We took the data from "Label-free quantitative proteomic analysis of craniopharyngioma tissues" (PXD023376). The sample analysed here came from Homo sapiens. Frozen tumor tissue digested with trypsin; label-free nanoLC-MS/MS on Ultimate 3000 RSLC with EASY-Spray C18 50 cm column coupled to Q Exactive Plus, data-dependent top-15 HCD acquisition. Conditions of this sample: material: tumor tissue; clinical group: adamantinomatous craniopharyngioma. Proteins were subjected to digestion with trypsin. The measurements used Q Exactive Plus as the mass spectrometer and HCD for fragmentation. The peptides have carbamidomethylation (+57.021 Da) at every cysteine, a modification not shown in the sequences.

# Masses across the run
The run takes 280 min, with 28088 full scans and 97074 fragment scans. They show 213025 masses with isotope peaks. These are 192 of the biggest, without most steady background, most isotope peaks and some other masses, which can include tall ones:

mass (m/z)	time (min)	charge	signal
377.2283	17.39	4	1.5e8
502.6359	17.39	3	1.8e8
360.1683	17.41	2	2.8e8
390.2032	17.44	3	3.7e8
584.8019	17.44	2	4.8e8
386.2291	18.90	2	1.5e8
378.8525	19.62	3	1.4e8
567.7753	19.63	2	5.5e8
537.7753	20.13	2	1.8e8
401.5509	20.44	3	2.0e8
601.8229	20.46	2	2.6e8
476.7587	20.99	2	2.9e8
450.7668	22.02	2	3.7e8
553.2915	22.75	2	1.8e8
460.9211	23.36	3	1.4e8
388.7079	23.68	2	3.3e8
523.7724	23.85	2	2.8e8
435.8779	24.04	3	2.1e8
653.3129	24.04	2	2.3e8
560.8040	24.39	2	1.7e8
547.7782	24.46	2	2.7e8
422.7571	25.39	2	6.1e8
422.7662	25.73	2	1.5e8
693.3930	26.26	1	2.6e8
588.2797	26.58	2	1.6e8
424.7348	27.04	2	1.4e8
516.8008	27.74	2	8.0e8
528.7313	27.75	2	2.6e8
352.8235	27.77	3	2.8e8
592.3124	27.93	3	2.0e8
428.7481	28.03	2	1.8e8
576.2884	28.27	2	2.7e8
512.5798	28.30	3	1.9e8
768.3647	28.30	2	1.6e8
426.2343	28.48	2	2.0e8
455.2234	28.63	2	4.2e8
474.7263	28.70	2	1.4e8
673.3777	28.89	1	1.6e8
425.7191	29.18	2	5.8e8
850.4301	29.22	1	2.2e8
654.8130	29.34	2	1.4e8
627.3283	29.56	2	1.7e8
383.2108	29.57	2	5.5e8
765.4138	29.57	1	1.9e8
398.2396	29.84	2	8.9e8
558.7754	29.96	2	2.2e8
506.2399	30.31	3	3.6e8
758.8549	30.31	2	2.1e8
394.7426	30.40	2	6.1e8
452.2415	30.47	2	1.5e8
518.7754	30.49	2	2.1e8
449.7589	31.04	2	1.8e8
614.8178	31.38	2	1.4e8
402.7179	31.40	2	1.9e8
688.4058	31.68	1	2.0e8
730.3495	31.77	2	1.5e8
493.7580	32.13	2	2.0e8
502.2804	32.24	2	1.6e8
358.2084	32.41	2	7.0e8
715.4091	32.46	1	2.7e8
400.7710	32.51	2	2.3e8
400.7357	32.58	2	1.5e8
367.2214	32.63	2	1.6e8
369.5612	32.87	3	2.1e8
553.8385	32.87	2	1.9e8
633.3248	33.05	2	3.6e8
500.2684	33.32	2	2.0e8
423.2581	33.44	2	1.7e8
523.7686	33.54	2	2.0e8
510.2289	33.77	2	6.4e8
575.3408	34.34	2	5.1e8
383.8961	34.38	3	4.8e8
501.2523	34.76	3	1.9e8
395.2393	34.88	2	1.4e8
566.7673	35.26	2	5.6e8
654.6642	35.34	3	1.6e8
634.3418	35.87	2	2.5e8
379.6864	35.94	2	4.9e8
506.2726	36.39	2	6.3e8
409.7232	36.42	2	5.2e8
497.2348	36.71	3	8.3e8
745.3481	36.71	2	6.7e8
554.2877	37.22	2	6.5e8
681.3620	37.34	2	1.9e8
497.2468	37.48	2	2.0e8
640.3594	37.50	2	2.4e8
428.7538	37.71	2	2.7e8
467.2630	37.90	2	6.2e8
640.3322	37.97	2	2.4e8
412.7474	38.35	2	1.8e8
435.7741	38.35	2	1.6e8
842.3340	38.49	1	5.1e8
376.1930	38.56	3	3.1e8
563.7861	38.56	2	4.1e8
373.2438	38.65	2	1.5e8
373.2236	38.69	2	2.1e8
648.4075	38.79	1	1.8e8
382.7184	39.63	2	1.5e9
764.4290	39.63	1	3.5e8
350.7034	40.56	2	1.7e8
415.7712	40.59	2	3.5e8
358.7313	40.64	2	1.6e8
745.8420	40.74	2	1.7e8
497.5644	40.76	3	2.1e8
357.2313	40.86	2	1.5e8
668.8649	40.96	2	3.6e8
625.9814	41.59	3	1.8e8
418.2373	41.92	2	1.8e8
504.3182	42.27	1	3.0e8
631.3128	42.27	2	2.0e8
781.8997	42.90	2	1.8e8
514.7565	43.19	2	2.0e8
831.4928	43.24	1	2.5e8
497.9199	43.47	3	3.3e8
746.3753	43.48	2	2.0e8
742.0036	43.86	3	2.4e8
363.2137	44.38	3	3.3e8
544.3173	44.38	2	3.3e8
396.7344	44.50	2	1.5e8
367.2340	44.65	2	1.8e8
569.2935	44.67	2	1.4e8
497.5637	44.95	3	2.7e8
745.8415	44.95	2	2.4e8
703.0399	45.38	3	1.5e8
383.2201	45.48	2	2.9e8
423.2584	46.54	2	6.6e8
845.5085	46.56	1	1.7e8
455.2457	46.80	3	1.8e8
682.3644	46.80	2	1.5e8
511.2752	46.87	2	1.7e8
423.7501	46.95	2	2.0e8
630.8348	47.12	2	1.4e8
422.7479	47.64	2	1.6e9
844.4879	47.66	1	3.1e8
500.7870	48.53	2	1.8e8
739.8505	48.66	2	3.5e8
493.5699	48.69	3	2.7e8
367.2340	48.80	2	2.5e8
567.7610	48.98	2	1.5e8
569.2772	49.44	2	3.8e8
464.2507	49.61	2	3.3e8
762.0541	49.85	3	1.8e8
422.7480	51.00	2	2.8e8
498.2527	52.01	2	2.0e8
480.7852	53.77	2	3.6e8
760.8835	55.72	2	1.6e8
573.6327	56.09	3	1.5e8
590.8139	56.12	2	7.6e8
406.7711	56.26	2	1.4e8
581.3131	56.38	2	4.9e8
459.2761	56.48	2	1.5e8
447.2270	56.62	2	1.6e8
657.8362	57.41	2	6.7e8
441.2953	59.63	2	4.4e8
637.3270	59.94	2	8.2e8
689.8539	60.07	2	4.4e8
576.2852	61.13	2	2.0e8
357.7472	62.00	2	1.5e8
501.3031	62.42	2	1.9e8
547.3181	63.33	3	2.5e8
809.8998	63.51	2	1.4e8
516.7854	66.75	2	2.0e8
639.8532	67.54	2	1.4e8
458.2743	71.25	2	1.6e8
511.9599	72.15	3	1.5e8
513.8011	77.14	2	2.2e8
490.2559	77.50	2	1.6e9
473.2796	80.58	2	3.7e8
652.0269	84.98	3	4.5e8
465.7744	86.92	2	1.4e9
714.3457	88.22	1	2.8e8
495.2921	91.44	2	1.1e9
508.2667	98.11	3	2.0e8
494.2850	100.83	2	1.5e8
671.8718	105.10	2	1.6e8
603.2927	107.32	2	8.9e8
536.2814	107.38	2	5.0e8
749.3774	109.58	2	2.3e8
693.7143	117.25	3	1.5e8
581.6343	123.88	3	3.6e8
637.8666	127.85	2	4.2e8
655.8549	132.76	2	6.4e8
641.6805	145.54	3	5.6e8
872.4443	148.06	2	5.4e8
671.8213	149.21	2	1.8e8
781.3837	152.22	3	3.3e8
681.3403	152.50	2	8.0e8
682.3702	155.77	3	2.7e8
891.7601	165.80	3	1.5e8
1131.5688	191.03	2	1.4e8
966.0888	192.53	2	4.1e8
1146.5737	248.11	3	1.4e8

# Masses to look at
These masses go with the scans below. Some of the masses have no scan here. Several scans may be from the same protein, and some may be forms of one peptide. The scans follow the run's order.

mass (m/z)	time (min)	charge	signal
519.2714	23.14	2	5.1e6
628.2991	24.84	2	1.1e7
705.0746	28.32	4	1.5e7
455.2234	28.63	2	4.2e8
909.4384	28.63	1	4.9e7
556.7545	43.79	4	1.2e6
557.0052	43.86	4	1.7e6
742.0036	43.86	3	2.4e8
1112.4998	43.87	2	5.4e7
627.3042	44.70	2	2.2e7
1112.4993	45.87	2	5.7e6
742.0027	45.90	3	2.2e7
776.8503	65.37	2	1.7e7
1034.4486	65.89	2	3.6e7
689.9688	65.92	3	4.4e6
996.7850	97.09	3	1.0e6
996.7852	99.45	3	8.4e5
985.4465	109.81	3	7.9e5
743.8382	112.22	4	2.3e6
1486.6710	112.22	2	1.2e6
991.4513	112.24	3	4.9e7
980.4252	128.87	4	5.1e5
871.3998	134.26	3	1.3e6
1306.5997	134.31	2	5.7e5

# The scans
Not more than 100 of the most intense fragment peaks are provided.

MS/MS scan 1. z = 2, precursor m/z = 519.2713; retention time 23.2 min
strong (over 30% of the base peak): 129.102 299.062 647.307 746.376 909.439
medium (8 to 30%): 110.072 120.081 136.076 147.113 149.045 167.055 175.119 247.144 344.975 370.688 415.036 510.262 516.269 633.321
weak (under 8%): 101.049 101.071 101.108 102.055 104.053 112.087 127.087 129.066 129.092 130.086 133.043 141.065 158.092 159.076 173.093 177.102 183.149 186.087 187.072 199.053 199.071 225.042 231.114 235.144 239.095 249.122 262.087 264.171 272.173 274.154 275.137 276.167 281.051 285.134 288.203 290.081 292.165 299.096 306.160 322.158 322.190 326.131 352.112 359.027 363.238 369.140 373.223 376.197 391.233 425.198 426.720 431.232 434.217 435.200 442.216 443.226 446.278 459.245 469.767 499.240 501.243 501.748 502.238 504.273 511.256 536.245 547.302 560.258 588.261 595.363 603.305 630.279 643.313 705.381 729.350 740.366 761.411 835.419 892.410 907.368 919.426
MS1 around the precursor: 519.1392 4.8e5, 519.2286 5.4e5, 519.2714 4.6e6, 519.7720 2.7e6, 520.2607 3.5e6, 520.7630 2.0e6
Peptide: KYVMGHFR
Probability: 99%
Protein: Pro-opiomelanocortin (POMC, P01189)
Interpreted peaks:
mz,ion
101.108,a1
104.053,immonium M
110.072,immonium H
112.087,immonium R-17
120.081,immonium F
136.076,immonium Y
158.092,y1-17
175.119,y1
231.114,VM internal
264.171,a2
274.154,b2-18
275.137,b2-17
285.134,HF internal
292.165,b2
322.190,y2
326.131,MGH internal
363.238,a3
373.223,b3-18
391.233,b3
425.198,VMGH internal
442.216,y3-17
459.245,y3
499.240,y4-17
510.262,precursor-18(2+)
516.269,y4
630.279,y5-17
647.307,y5
729.350,y6-17
746.376,y6
892.410,y7-17
909.439,y7

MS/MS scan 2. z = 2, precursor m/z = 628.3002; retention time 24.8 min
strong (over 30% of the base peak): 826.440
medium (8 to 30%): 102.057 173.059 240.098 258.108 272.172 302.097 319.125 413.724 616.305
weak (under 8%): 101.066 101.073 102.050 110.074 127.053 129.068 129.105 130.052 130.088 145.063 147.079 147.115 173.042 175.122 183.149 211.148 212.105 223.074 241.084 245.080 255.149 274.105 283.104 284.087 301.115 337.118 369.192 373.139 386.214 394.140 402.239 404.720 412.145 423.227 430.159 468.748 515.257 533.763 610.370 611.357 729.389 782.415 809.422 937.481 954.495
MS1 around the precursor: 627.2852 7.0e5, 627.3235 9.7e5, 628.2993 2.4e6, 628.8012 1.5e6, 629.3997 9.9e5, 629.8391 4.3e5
Peptide: GDEQPLTENPR
Probability: 99%
Protein: Pro-opiomelanocortin (POMC, P01189)
Interpreted peaks:
mz,ion
145.063,a2
212.105,NP internal
240.098,EQ-18 internal
258.108,EQ internal
272.172,y2
274.105,a3
284.087,b3-18
302.097,b3
369.192,y3-17
386.214,y3
404.720,y7-18(2+)
412.145,b4-18
413.724,y7(2+)
430.159,b4
468.748,y8-18(2+)
515.257,y4
533.763,y9-17(2+)
616.305,y5
729.389,y6
809.422,y7-17
826.440,y7
937.481,y8-17
954.495,y8

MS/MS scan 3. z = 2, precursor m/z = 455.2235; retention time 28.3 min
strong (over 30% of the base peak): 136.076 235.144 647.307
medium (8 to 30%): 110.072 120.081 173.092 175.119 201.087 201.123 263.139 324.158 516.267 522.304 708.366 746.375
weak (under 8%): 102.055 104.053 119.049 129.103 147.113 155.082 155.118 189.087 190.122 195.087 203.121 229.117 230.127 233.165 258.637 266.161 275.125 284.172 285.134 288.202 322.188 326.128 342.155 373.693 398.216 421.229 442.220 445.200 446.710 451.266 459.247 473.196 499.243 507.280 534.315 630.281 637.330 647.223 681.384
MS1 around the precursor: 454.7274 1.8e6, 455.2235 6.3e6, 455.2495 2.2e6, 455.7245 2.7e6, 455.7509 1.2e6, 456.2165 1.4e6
Against scan 1, the neutral mass is about 128.10 Da lighter. The peaks in common include scan 1's y1, y2, y3, y4, y5 and y6. Moved by the same mass: that scan's b3 to 263.139 (b2 here).
Peptide: YVMGHFR
Probability: 99%
Protein: Pro-opiomelanocortin (POMC, P01189)
Interpreted peaks:
mz,ion
104.053,immonium M
110.072,immonium H
120.081,immonium F
136.076,immonium Y
175.119,y1
195.087,GH internal
235.144,a2
258.637,y4(2+)
263.139,b2
285.134,HF internal
322.188,y2
324.158,y5(2+)
326.128,MGH internal
342.155,GHF internal
373.693,y6(2+)
442.220,y3-17
446.710,precursor-17(2+)
459.247,y3
473.196,MGHF internal
499.243,y4-17
516.267,y4
630.281,y5-17
647.307,y5
746.375,y6

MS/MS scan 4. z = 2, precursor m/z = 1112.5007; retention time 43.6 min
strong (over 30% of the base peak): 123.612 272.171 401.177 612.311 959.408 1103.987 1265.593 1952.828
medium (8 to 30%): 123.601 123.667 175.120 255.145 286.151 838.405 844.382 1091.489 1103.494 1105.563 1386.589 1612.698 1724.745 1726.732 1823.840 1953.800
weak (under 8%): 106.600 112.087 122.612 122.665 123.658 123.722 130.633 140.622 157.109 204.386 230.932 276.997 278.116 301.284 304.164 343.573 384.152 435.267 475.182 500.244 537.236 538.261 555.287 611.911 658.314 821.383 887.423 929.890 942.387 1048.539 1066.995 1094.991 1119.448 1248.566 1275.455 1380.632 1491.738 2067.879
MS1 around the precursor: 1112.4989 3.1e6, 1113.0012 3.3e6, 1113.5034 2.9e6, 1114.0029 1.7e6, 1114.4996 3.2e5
Peptide: REDVSAGEDCGPLPEGGPEPR
Probability: 99%
Protein: Pro-opiomelanocortin (POMC, P01189)
Interpreted peaks:
mz,ion
112.087,immonium R-17
157.109,y1-18
175.120,y1
255.145,y2-17
272.171,y2
286.151,b2
384.152,b3-17
401.177,b3
500.244,b4
538.261,y5-17
555.287,y5
612.311,y6
658.314,b6
821.383,y8-17
838.405,y8
844.382,b8
942.387,b9-17
959.408,b9
1048.539,y10
1103.494,precursor-18(2+)
1103.987,precursor-17(2+)
1105.563,y11
1119.448,b10
1248.566,y12-17
1265.593,y12
1380.632,y13
1386.589,b13
1612.698,b15
1724.745,y17
1726.732,b17
1823.840,y18
1952.828,b19
2067.879,y20

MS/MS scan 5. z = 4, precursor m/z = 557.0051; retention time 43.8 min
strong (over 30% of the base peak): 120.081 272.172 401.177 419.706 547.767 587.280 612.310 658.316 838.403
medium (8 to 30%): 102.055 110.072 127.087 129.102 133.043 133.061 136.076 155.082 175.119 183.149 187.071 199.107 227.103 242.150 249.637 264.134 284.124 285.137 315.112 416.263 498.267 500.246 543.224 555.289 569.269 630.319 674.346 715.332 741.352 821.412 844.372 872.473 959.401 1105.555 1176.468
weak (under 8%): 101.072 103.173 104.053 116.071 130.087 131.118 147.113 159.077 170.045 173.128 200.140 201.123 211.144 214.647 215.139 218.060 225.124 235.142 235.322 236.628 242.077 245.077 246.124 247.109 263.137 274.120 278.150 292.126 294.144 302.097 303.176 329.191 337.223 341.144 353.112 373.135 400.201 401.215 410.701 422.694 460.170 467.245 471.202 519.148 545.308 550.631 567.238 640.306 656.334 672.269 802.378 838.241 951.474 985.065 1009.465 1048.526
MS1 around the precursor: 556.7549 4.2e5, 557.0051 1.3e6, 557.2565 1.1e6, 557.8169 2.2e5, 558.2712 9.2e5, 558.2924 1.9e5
Peptide: REDVSAGEDCGPLPEGGPEPR selected as M+1
Probability: 99%
Protein: Pro-opiomelanocortin (POMC, P01189)
Interpreted peaks:
mz,ion
102.055,immonium E
127.087,GP-28 internal
133.043,immonium C(cam)
155.082,GP internal
159.077,SA internal
175.119,y1
183.149,PL-28 internal
187.071,GE internal
199.107,PE-28 internal
211.144,PL internal
218.060,CG internal
227.103,PE internal
245.077,ED internal
249.637,y4(2+)
272.172,y2
278.150,y5(2+)
284.124,PEG internal
285.137,b5-18(2+)
294.144,b5(2+)
302.097,GED internal
315.112,CGP internal
341.144,PEGG internal
373.135,AGED internal
401.177,b3
401.215,y3
410.701,y8-18(2+)
419.706,y8(2+)
422.694,b8(2+)
467.245,y9-18(2+)
471.202,b9-18(2+)
498.267,y4
500.246,b4
555.289,y5
567.238,PEGGPE internal
569.269,b5-18
587.280,b5
612.310,y6
630.319,a6
640.306,b6-18
658.316,b6
715.332,b7
741.352,y7
838.403,y8
844.372,b8
959.401,b9
1105.555,y11
1176.468,b11

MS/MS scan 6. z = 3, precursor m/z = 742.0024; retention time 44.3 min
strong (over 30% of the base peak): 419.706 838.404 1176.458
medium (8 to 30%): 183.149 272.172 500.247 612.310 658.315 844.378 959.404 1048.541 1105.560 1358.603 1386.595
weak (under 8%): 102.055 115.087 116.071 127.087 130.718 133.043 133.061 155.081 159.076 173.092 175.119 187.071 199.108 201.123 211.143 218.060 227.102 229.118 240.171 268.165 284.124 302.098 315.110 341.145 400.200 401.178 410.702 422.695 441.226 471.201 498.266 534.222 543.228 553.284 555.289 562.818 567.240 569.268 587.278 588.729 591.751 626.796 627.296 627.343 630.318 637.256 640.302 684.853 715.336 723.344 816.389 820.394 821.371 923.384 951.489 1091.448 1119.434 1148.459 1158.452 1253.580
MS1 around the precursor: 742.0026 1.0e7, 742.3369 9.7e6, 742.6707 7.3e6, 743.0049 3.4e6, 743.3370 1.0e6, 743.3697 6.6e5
The same neutral mass as scan 4, in a different charge state. Recurring here: scan 4's b13, y1, y2, y5, y6, y8, y10 and y11.
Peptide: REDVSAGEDCGPLPEGGPEPR
Probability: 99%
Protein: Pro-opiomelanocortin (POMC, P01189)
Interpreted peaks:
mz,ion
102.055,immonium E
127.087,GP-28 internal
133.043,immonium C(cam)
155.081,GP internal
159.076,SA internal
175.119,y1
183.149,PL-28 internal
187.071,GE internal
199.108,PE-28 internal
211.143,PL internal
218.060,CG internal
227.102,PE internal
268.165,GPL internal
272.172,y2
284.124,PEG internal
302.098,GED internal
315.110,CGP internal
341.145,PEGG internal
401.178,b3
410.702,y8-18(2+)
419.706,y8(2+)
422.695,b8(2+)
471.201,b9-18(2+)
498.266,y4
500.247,b4
553.284,y11(2+)
555.289,y5
567.240,PEGGPE internal
569.268,b5-18
587.278,b5
588.729,b11(2+)
612.310,y6
630.318,a6
637.256,b12(2+)
640.302,b6-18
658.315,b6
715.336,b7
723.344,y7-18
816.389,a8
820.394,y8-18
821.371,y8-17
838.404,y8
844.378,b8
951.489,y9
959.404,b9
1048.541,y10
1091.448,a10
1105.560,y11
1119.434,b10
1148.459,a11
1158.452,b11-18
1176.458,b11
1358.603,a13
1386.595,b13

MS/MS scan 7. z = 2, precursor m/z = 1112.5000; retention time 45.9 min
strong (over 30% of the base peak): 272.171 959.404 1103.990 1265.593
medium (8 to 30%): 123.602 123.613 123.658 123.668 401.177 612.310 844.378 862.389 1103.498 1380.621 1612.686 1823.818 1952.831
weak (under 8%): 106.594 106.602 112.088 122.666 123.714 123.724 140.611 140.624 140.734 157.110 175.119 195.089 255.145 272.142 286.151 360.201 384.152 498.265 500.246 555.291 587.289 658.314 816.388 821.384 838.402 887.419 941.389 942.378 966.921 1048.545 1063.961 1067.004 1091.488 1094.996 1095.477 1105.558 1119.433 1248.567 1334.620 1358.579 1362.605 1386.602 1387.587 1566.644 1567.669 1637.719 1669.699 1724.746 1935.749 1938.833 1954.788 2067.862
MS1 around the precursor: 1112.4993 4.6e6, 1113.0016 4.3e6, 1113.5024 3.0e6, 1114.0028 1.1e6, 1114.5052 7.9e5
Same neutral mass as scan 6, in a different charge state, but 2 min later. Recurring here: scan 6's y1, y2, y4, y5, y6, y8, y10 and y11.
Peptide: REDVSAGEDCGPLPEGGPEPR
Probability: 99%
Protein: Pro-opiomelanocortin (POMC, P01189)
Interpreted peaks:
mz,ion
112.088,immonium R-17
157.110,y1-18
175.119,y1
255.145,y2-17
272.171,y2
286.151,b2
384.152,b3-17
401.177,b3
498.265,y4
500.246,b4
555.291,y5
612.310,y6
658.314,b6
816.388,a8
821.384,y8-17
838.402,y8
844.378,b8
941.389,b9-18
942.378,b9-17
959.404,b9
1048.545,y10
1103.498,precursor-18(2+)
1103.990,precursor-17(2+)
1105.558,y11
1119.433,b10
1248.567,y12-17
1265.593,y12
1362.605,y13-18
1380.621,y13
1386.602,b13
1612.686,b15
1637.719,y16
1669.699,b16
1724.746,y17
1938.833,y19
1952.831,b19

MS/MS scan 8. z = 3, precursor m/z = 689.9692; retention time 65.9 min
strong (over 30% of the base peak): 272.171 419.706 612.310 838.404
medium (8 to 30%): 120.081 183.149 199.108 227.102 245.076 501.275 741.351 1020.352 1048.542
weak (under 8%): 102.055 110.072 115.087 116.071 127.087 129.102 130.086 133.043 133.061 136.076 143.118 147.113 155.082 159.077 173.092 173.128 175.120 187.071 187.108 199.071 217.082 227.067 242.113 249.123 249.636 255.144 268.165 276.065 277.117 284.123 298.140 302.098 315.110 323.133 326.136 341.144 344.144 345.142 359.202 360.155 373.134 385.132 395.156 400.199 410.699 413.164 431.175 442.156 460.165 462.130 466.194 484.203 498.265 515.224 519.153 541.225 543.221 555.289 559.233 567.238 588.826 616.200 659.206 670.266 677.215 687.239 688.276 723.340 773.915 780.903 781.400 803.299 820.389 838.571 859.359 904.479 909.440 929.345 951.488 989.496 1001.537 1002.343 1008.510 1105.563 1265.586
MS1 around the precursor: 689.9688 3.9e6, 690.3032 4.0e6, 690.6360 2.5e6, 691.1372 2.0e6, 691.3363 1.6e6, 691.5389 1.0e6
Relative to scan 6, this peptide measures about 156.10 Da lighter. Shared peaks include scan 6's y4, y5, y6, y8, y8(2+), y9, y10 and y11. Moved by the same mass: that scan's b3 to 245.076 (b2 here), b4 to 344.144 (b3 here), b5 to 431.175 (b4 here), b7 to 559.233 (b6 here), b8 to 688.276 (b7 here).
Peptide: EDVSAGEDCGPLPEGGPEPR
Probability: 99%
Protein: Pro-opiomelanocortin (POMC, P01189)
Interpreted peaks:
mz,ion
102.055,a1
127.087,GP-28 internal
133.043,immonium C(cam)
155.082,GP internal
159.077,SA internal
175.120,y1
187.071,GE internal
187.108,VS internal
199.108,PE-28 internal
217.082,a2
227.067,b2-18
227.102,PE internal
245.076,b2
249.636,y4(2+)
255.144,y2-17
268.165,GPL internal
272.171,y2
276.065,DC internal
284.123,PEG internal
302.098,GED internal
315.110,CGP internal
326.136,b3-18
341.144,PEGG internal
344.144,b3
345.142,SAGE internal
373.134,AGED internal
410.699,y8-18(2+)
413.164,b4-18
419.706,y8(2+)
431.175,b4
462.130,GEDC internal
484.203,b5-18
498.265,y4
541.225,b6-18
555.289,y5
559.233,b6
567.238,PEGGPE internal
612.310,y6
670.266,b7-18
688.276,b7
723.340,y7-18
741.351,y7
803.299,b8
820.389,y8-18
838.404,y8
951.488,y9
1002.343,b10-18
1020.352,b10
1048.542,y10
1105.563,y11
1265.586,y12

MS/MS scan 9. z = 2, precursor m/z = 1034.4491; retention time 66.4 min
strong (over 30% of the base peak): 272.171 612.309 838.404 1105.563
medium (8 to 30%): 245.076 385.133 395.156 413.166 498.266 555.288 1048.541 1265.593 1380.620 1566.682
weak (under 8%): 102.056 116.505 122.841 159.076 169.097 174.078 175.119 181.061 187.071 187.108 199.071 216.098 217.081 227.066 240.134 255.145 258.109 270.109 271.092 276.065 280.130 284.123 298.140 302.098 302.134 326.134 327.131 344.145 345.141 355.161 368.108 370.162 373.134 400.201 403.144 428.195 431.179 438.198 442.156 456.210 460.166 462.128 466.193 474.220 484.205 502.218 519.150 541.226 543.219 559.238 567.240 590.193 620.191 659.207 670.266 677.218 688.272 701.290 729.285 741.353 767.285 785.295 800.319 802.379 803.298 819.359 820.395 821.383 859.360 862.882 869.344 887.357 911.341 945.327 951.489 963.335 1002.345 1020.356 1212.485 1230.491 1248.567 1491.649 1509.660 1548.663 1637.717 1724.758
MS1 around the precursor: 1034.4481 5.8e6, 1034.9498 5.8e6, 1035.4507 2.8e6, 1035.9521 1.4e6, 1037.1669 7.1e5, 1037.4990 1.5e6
The same neutral mass as scan 8, in a different charge state. The peaks in common include scan 8's y5, y6, y7, y8, y9, y10, y11 and y12.
Peptide: EDVSAGEDCGPLPEGGPEPR
Probability: 99%
Protein: Pro-opiomelanocortin (POMC, P01189)
Interpreted peaks:
mz,ion
102.056,a1
159.076,SA internal
169.097,VS-18 internal
175.119,y1
187.071,GE internal
187.108,VS internal
216.098,SAG internal
217.081,a2
227.066,b2-18
245.076,b2
255.145,y2-17
258.109,AGE internal
272.171,y2
276.065,DC internal
284.123,PEG internal
302.098,GED internal
302.134,DVS internal
326.134,b3-18
344.145,b3
345.141,SAGE internal
373.134,AGED internal
413.166,b4-18
428.195,CGPL internal
431.179,b4
438.198,PEGGP internal
462.128,GEDC internal
474.220,a5
484.205,b5-18
498.266,y4
502.218,b5
541.226,b6-18
555.288,y5
559.238,b6
567.240,PEGGPE internal
612.309,y6
670.266,b7-18
688.272,b7
741.353,y7
785.295,b8-18
803.298,b8
819.359,y16(2+)
820.395,y8-18
821.383,y8-17
838.404,y8
862.882,y17(2+)
945.327,b9-18
951.489,y9
963.335,b9
1002.345,b10-18
1020.356,b10
1048.541,y10
1105.563,y11
1212.485,b12-18
1230.491,b12
1248.567,y12-17
1265.593,y12
1380.620,y13
1491.649,y14-18
1509.660,y14
1548.663,y15-18
1566.682,y15
1637.717,y16
1724.758,y17

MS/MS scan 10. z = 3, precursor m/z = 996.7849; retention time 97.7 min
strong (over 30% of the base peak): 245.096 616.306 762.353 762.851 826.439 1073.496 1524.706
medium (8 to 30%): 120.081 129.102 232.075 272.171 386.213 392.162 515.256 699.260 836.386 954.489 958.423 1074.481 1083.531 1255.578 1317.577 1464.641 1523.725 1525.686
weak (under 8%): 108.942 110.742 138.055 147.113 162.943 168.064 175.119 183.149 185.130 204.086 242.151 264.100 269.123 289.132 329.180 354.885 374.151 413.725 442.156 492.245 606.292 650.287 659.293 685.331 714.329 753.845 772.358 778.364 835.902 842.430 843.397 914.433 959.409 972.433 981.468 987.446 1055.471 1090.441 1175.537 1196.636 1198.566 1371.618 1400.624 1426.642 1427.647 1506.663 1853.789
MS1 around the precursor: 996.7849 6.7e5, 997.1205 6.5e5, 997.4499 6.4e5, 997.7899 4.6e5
Relative to scan 2, this peptide measures about 1732.75 Da heavier. Shared peaks include that scan's y2, y3, y4, y5, y7, y7(2+) and y8.
Peptide: ACKPDLSAETP(ox)MFPGN(deam)GDEQPLTENPR
Probability: 50%
Close rivals: ACKPDLSAETPM(ox)FPGN(deam)GDEQPLTENPR, 45%
Protein: Pro-opiomelanocortin (POMC, P01189)
Interpreted peaks under the best match:
mz,ion
120.081,immonium F
175.119,y1
232.075,b2
245.096,P(ox)M internal
272.171,y2
289.132,CK internal
386.213,y3
392.162,P(ox)MF internal
413.725,y7(2+)
442.156,PGN(deam)GD internal
515.256,y4
616.306,y5
650.287,b12-18(2+)
659.293,b12(2+)
685.331,b6
714.329,y13(2+)
753.845,y14-18(2+)
762.851,y14(2+)
772.358,b7
826.439,y7
836.386,y15(2+)
843.397,b8
954.489,y8
958.423,y17(2+)
972.433,b9
1055.471,b10-18
1073.496,b10
1083.531,y9
1198.566,y10
1255.578,y11
1317.577,b12
1427.647,y13
1464.641,b13
1506.663,y14-18
1524.706,y14

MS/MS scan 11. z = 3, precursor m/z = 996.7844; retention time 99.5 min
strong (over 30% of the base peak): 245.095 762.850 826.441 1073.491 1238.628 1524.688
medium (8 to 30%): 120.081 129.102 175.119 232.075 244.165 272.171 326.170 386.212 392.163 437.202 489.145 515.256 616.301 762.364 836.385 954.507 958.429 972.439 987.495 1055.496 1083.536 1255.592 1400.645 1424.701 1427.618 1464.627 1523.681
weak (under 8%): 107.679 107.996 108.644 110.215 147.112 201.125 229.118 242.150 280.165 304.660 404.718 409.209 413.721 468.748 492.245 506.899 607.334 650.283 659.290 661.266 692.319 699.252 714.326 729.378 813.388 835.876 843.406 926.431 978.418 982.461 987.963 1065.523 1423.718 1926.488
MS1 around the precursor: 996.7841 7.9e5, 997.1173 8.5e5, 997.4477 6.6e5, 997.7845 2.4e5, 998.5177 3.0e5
Against scan 2, the neutral mass is about 1732.75 Da heavier. Shared peaks include that scan's y2, y3, y4, y5, y6, y7, y7(2+) and y8.
Peptide: ACKPDLSAETPM(ox)FPGN(deam)GDEQPLTENPR
Probability: 60%
Close rivals: ACKPDLSAETP(ox)MFPGN(deam)GDEQPLTENPR, 40%
Protein: Pro-opiomelanocortin (POMC, P01189)
Interpreted peaks under the best match:
mz,ion
120.081,immonium F
175.119,y1
201.125,LS internal
229.118,b4(2+)
232.075,b2
245.095,PM(ox) internal
272.171,y2
326.170,PDL internal
386.212,y3
392.163,PM(ox)F internal
404.718,y7-18(2+)
413.721,y7(2+)
468.748,y8-18(2+)
515.256,y4
616.301,y5
650.283,b12-18(2+)
659.290,b12(2+)
661.266,PM(ox)FPGN(deam) internal
714.326,y13(2+)
729.378,y6
762.850,y14(2+)
826.441,y7
836.385,y15(2+)
843.406,b8
926.431,y17-64(2+)
954.507,y8
958.429,y17(2+)
972.439,b9
1055.496,b10-18
1065.523,y9-18
1073.491,b10
1083.536,y9
1255.592,y11
1400.645,b13-64
1427.618,y13
1464.627,b13
1524.688,y14

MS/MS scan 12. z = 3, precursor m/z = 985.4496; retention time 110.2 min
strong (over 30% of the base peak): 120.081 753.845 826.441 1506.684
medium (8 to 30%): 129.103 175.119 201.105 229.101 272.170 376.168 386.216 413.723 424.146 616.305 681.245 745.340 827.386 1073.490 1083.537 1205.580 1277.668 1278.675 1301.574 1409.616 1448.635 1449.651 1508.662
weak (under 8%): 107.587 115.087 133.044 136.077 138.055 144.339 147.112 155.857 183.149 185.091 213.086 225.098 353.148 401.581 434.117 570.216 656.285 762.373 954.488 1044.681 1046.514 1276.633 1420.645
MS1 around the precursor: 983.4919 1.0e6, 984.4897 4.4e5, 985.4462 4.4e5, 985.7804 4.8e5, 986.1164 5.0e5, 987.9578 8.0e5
Peptide: ACKPDLSAETPMFPGN(-nh3)GDEQPLTENPR
Probability: 35%
Protein: Pro-opiomelanocortin (POMC, P01189), if the peptide is right
Interpreted peaks:
mz,ion
120.081,immonium F
133.044,immonium C(cam)
175.119,y1
185.091,PD-28 internal
201.105,PM-28 internal
213.086,PD internal
229.101,PM internal
272.170,y2
376.168,PMF internal
386.216,y3
413.723,y7(2+)
424.146,PGN(-nh3)GD internal
616.305,y5
745.340,y14-17(2+)
753.845,y14(2+)
826.441,y7
827.386,y15(2+)
954.488,y8
1073.490,b10
1083.537,y9
1301.574,b12
1409.616,y13
1448.635,b13
1506.684,y14

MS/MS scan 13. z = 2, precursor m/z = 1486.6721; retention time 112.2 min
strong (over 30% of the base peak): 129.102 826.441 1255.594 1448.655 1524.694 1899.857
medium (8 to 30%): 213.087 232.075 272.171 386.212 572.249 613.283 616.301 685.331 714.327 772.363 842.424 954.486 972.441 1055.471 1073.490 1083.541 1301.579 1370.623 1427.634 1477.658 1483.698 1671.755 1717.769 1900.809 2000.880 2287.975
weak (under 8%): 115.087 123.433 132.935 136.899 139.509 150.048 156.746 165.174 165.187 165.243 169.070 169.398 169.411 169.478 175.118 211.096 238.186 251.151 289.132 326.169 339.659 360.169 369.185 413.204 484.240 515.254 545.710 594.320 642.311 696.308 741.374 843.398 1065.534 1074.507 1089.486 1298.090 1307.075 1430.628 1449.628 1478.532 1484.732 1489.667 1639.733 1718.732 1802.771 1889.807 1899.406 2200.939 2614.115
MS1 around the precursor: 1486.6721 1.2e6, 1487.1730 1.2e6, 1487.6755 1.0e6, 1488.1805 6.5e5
Against scan 2, this peptide measures about 1716.74 Da heavier. Shared peaks include that scan's y2, y3, y4, y5, y7 and y8.
Peptide: ACKPDLSAETPMFPGN(deam)GDEQPLTENPR
Probability: 99%
Protein: Pro-opiomelanocortin (POMC, P01189)
Interpreted peaks:
mz,ion
175.118,y1
213.087,PD internal
232.075,b2
272.171,y2
289.132,CK internal
326.169,PDL internal
360.169,b3
369.185,y3-17
386.212,y3
413.204,PDLS internal
484.240,PDLSA internal
515.254,y4
572.249,b5
613.283,PDLSAE internal
616.301,y5
685.331,b6
714.327,y13(2+)
772.363,b7
826.441,y7
843.398,b8
954.486,y8
972.441,b9
1055.471,b10-18
1065.534,y9-18
1073.490,b10
1083.541,y9
1255.594,y11
1298.090,y24-18(2+)
1301.579,b12
1307.075,y24(2+)
1370.623,y12
1427.634,y13
1430.628,b13-18
1448.655,b13
1477.658,precursor-18(2+)
1524.694,y14
1671.755,y15
1717.769,b16
1802.771,y16
1889.807,b18
1899.857,y17
2000.880,y18
2200.939,y20
2287.975,y21

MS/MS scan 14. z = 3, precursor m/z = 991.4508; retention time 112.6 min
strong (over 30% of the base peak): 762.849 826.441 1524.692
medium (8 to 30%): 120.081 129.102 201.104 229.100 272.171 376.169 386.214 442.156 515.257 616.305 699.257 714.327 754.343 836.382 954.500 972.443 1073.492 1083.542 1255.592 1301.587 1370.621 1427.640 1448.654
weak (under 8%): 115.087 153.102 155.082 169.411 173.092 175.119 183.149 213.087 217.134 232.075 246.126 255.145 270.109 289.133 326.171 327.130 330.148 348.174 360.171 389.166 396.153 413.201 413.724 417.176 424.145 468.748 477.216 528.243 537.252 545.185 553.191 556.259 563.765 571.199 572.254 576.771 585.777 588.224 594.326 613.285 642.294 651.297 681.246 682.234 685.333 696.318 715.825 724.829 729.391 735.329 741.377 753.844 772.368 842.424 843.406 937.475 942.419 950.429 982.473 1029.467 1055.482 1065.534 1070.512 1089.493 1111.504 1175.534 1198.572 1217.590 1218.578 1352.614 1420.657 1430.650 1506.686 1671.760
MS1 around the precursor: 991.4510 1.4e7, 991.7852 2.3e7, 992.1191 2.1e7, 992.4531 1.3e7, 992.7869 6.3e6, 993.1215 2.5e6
Same neutral mass as scan 13, in a different charge state and at about the same time. Shared peaks include scan 13's y8, y9, y11, y12, y13, y13(2+), y14 and y15.
Peptide: ACKPDLSAETPMFPGN(deam)GDEQPLTENPR
Probability: 99%
Protein: Pro-opiomelanocortin (POMC, P01189)
Interpreted peaks:
mz,ion
120.081,immonium F
155.082,PG internal
175.119,y1
201.104,PM-28 internal
213.087,PD internal
229.100,PM internal
232.075,b2
255.145,y2-17
270.109,PGN(deam) internal
272.171,y2
289.133,CK internal
326.171,PDL internal
327.130,PGN(deam)G internal
330.148,TPM internal
360.171,b3
376.169,PMF internal
386.214,y3
389.166,SAET internal
413.201,b8-18(2+)
413.724,y7(2+)
417.176,FPGN(deam) internal
442.156,PGN(deam)GD internal
468.748,y8-18(2+)
477.216,TPMF internal
515.257,y4
528.243,b10-18(2+)
537.252,b10(2+)
571.199,PGN(deam)GDE internal
572.254,b5
576.771,b11-18(2+)
585.777,b11(2+)
613.285,PDLSAE internal
616.305,y5
642.294,b12-18(2+)
651.297,b12(2+)
685.333,b6
714.327,y13(2+)
715.825,b13-18(2+)
724.829,b13(2+)
729.391,y6
753.844,y14-18(2+)
754.343,y14-18(2+) iso1
762.849,y14(2+)
772.368,b7
826.441,y7
836.382,y15(2+)
843.406,b8
937.475,y8-17
950.429,y17(2+)
954.500,y8
972.443,b9
1055.482,b10-18
1065.534,y9-18
1073.492,b10
1083.542,y9
1198.572,y10
1255.592,y11
1301.587,b12
1352.614,y12-18
1370.621,y12
1420.657,a13
1427.640,y13
1430.650,b13-18
1448.654,b13
1506.686,y14-18
1524.692,y14
1671.760,y15

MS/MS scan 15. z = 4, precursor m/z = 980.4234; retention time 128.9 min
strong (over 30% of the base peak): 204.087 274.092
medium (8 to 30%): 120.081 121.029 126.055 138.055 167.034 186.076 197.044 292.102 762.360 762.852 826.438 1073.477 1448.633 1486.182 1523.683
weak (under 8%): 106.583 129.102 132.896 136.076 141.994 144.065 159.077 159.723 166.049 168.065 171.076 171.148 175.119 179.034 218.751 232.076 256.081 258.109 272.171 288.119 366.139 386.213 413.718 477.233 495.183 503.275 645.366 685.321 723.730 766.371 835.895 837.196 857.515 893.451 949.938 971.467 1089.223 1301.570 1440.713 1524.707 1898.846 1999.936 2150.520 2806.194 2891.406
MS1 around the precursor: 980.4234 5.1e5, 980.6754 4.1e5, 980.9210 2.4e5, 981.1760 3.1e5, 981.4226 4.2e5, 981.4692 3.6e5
Peptide: no reliable match

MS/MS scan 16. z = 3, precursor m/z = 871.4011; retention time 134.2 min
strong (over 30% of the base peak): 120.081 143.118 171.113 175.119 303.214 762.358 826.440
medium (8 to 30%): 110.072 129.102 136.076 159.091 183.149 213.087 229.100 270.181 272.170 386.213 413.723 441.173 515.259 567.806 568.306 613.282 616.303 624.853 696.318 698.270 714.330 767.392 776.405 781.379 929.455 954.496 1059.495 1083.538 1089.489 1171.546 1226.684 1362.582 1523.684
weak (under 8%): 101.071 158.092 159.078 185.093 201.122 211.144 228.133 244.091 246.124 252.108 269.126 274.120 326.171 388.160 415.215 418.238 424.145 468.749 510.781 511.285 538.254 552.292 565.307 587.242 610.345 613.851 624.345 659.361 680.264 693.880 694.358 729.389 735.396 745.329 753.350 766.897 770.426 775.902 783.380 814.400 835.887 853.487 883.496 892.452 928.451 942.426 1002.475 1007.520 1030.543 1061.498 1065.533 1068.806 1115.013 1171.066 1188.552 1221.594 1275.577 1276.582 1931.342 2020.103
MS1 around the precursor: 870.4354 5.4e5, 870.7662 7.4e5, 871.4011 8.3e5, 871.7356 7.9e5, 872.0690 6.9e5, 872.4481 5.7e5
Relative to scan 2, the neutral mass is about 1356.60 Da heavier. Shared peaks include scan 2's y2, y3, y4, y5, y6, y7, y7(2+) and y8.
Peptide: PDLSAETPMFPGNGDEQPLTENPR
Probability: 99%
Protein: Pro-opiomelanocortin (POMC, P01189)
Interpreted peaks:
mz,ion
101.071,immonium Q
120.081,immonium F
158.092,y1-17
175.119,y1
185.093,a2
213.087,b2
269.126,PGN internal
272.170,y2
326.171,b3
386.213,y3
413.723,y7(2+)
441.173,PGNGD internal
468.749,y8-18(2+)
515.259,y4
613.282,b6
616.303,y5
696.318,b7-18
714.330,b7
729.389,y6
753.350,y14-18(2+)
762.358,y14(2+)
826.440,y7
835.887,y15(2+)
942.426,b9
954.496,y8
1061.498,a10
1065.533,y9-18
1083.538,y9
1089.489,b10

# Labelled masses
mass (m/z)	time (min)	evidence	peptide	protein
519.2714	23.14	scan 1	KYVMGHFR	POMC
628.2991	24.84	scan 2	GDEQPLTENPR	POMC
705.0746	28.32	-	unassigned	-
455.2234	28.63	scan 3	YVMGHFR	POMC
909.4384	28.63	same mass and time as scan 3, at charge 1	YVMGHFR	POMC
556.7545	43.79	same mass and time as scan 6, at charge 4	REDVSAGEDCGPLPEGGPEPR	POMC
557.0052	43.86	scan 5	REDVSAGEDCGPLPEGGPEPR selected as M+1	POMC
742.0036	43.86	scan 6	REDVSAGEDCGPLPEGGPEPR	POMC
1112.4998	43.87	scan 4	REDVSAGEDCGPLPEGGPEPR	POMC
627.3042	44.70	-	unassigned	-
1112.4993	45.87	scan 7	REDVSAGEDCGPLPEGGPEPR	POMC
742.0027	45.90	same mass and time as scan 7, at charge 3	REDVSAGEDCGPLPEGGPEPR	POMC
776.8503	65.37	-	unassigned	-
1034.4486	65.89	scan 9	EDVSAGEDCGPLPEGGPEPR	POMC
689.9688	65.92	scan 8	EDVSAGEDCGPLPEGGPEPR	POMC
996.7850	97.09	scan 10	ACKPDLSAETP(ox)MFPGN(deam)GDEQPLTENPR (site uncertain)	POMC
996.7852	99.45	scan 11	ACKPDLSAETPM(ox)FPGN(deam)GDEQPLTENPR (site uncertain)	POMC
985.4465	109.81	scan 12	ACKPDLSAETPMFPGN(-nh3)GDEQPLTENPR (only a guess)	POMC, if the peptide is right
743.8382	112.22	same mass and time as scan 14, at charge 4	ACKPDLSAETPMFPGN(deam)GDEQPLTENPR	POMC
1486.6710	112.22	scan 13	ACKPDLSAETPMFPGN(deam)GDEQPLTENPR	POMC
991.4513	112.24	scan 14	ACKPDLSAETPMFPGN(deam)GDEQPLTENPR	POMC
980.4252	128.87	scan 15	unassigned	-
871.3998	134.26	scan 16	PDLSAETPMFPGNGDEQPLTENPR	POMC
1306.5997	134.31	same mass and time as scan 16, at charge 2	PDLSAETPMFPGNGDEQPLTENPR	POMC

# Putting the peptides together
- Scans 1, 2, 3, 4, 5, 6, 7, 8, 9, 10, 11, 13, 14 and 16: 7 peptides of Pro-opiomelanocortin (POMC, P01189). These scans cover residues 49-83 and 104-124 of its 267 residues. Scan 12 may belong here too.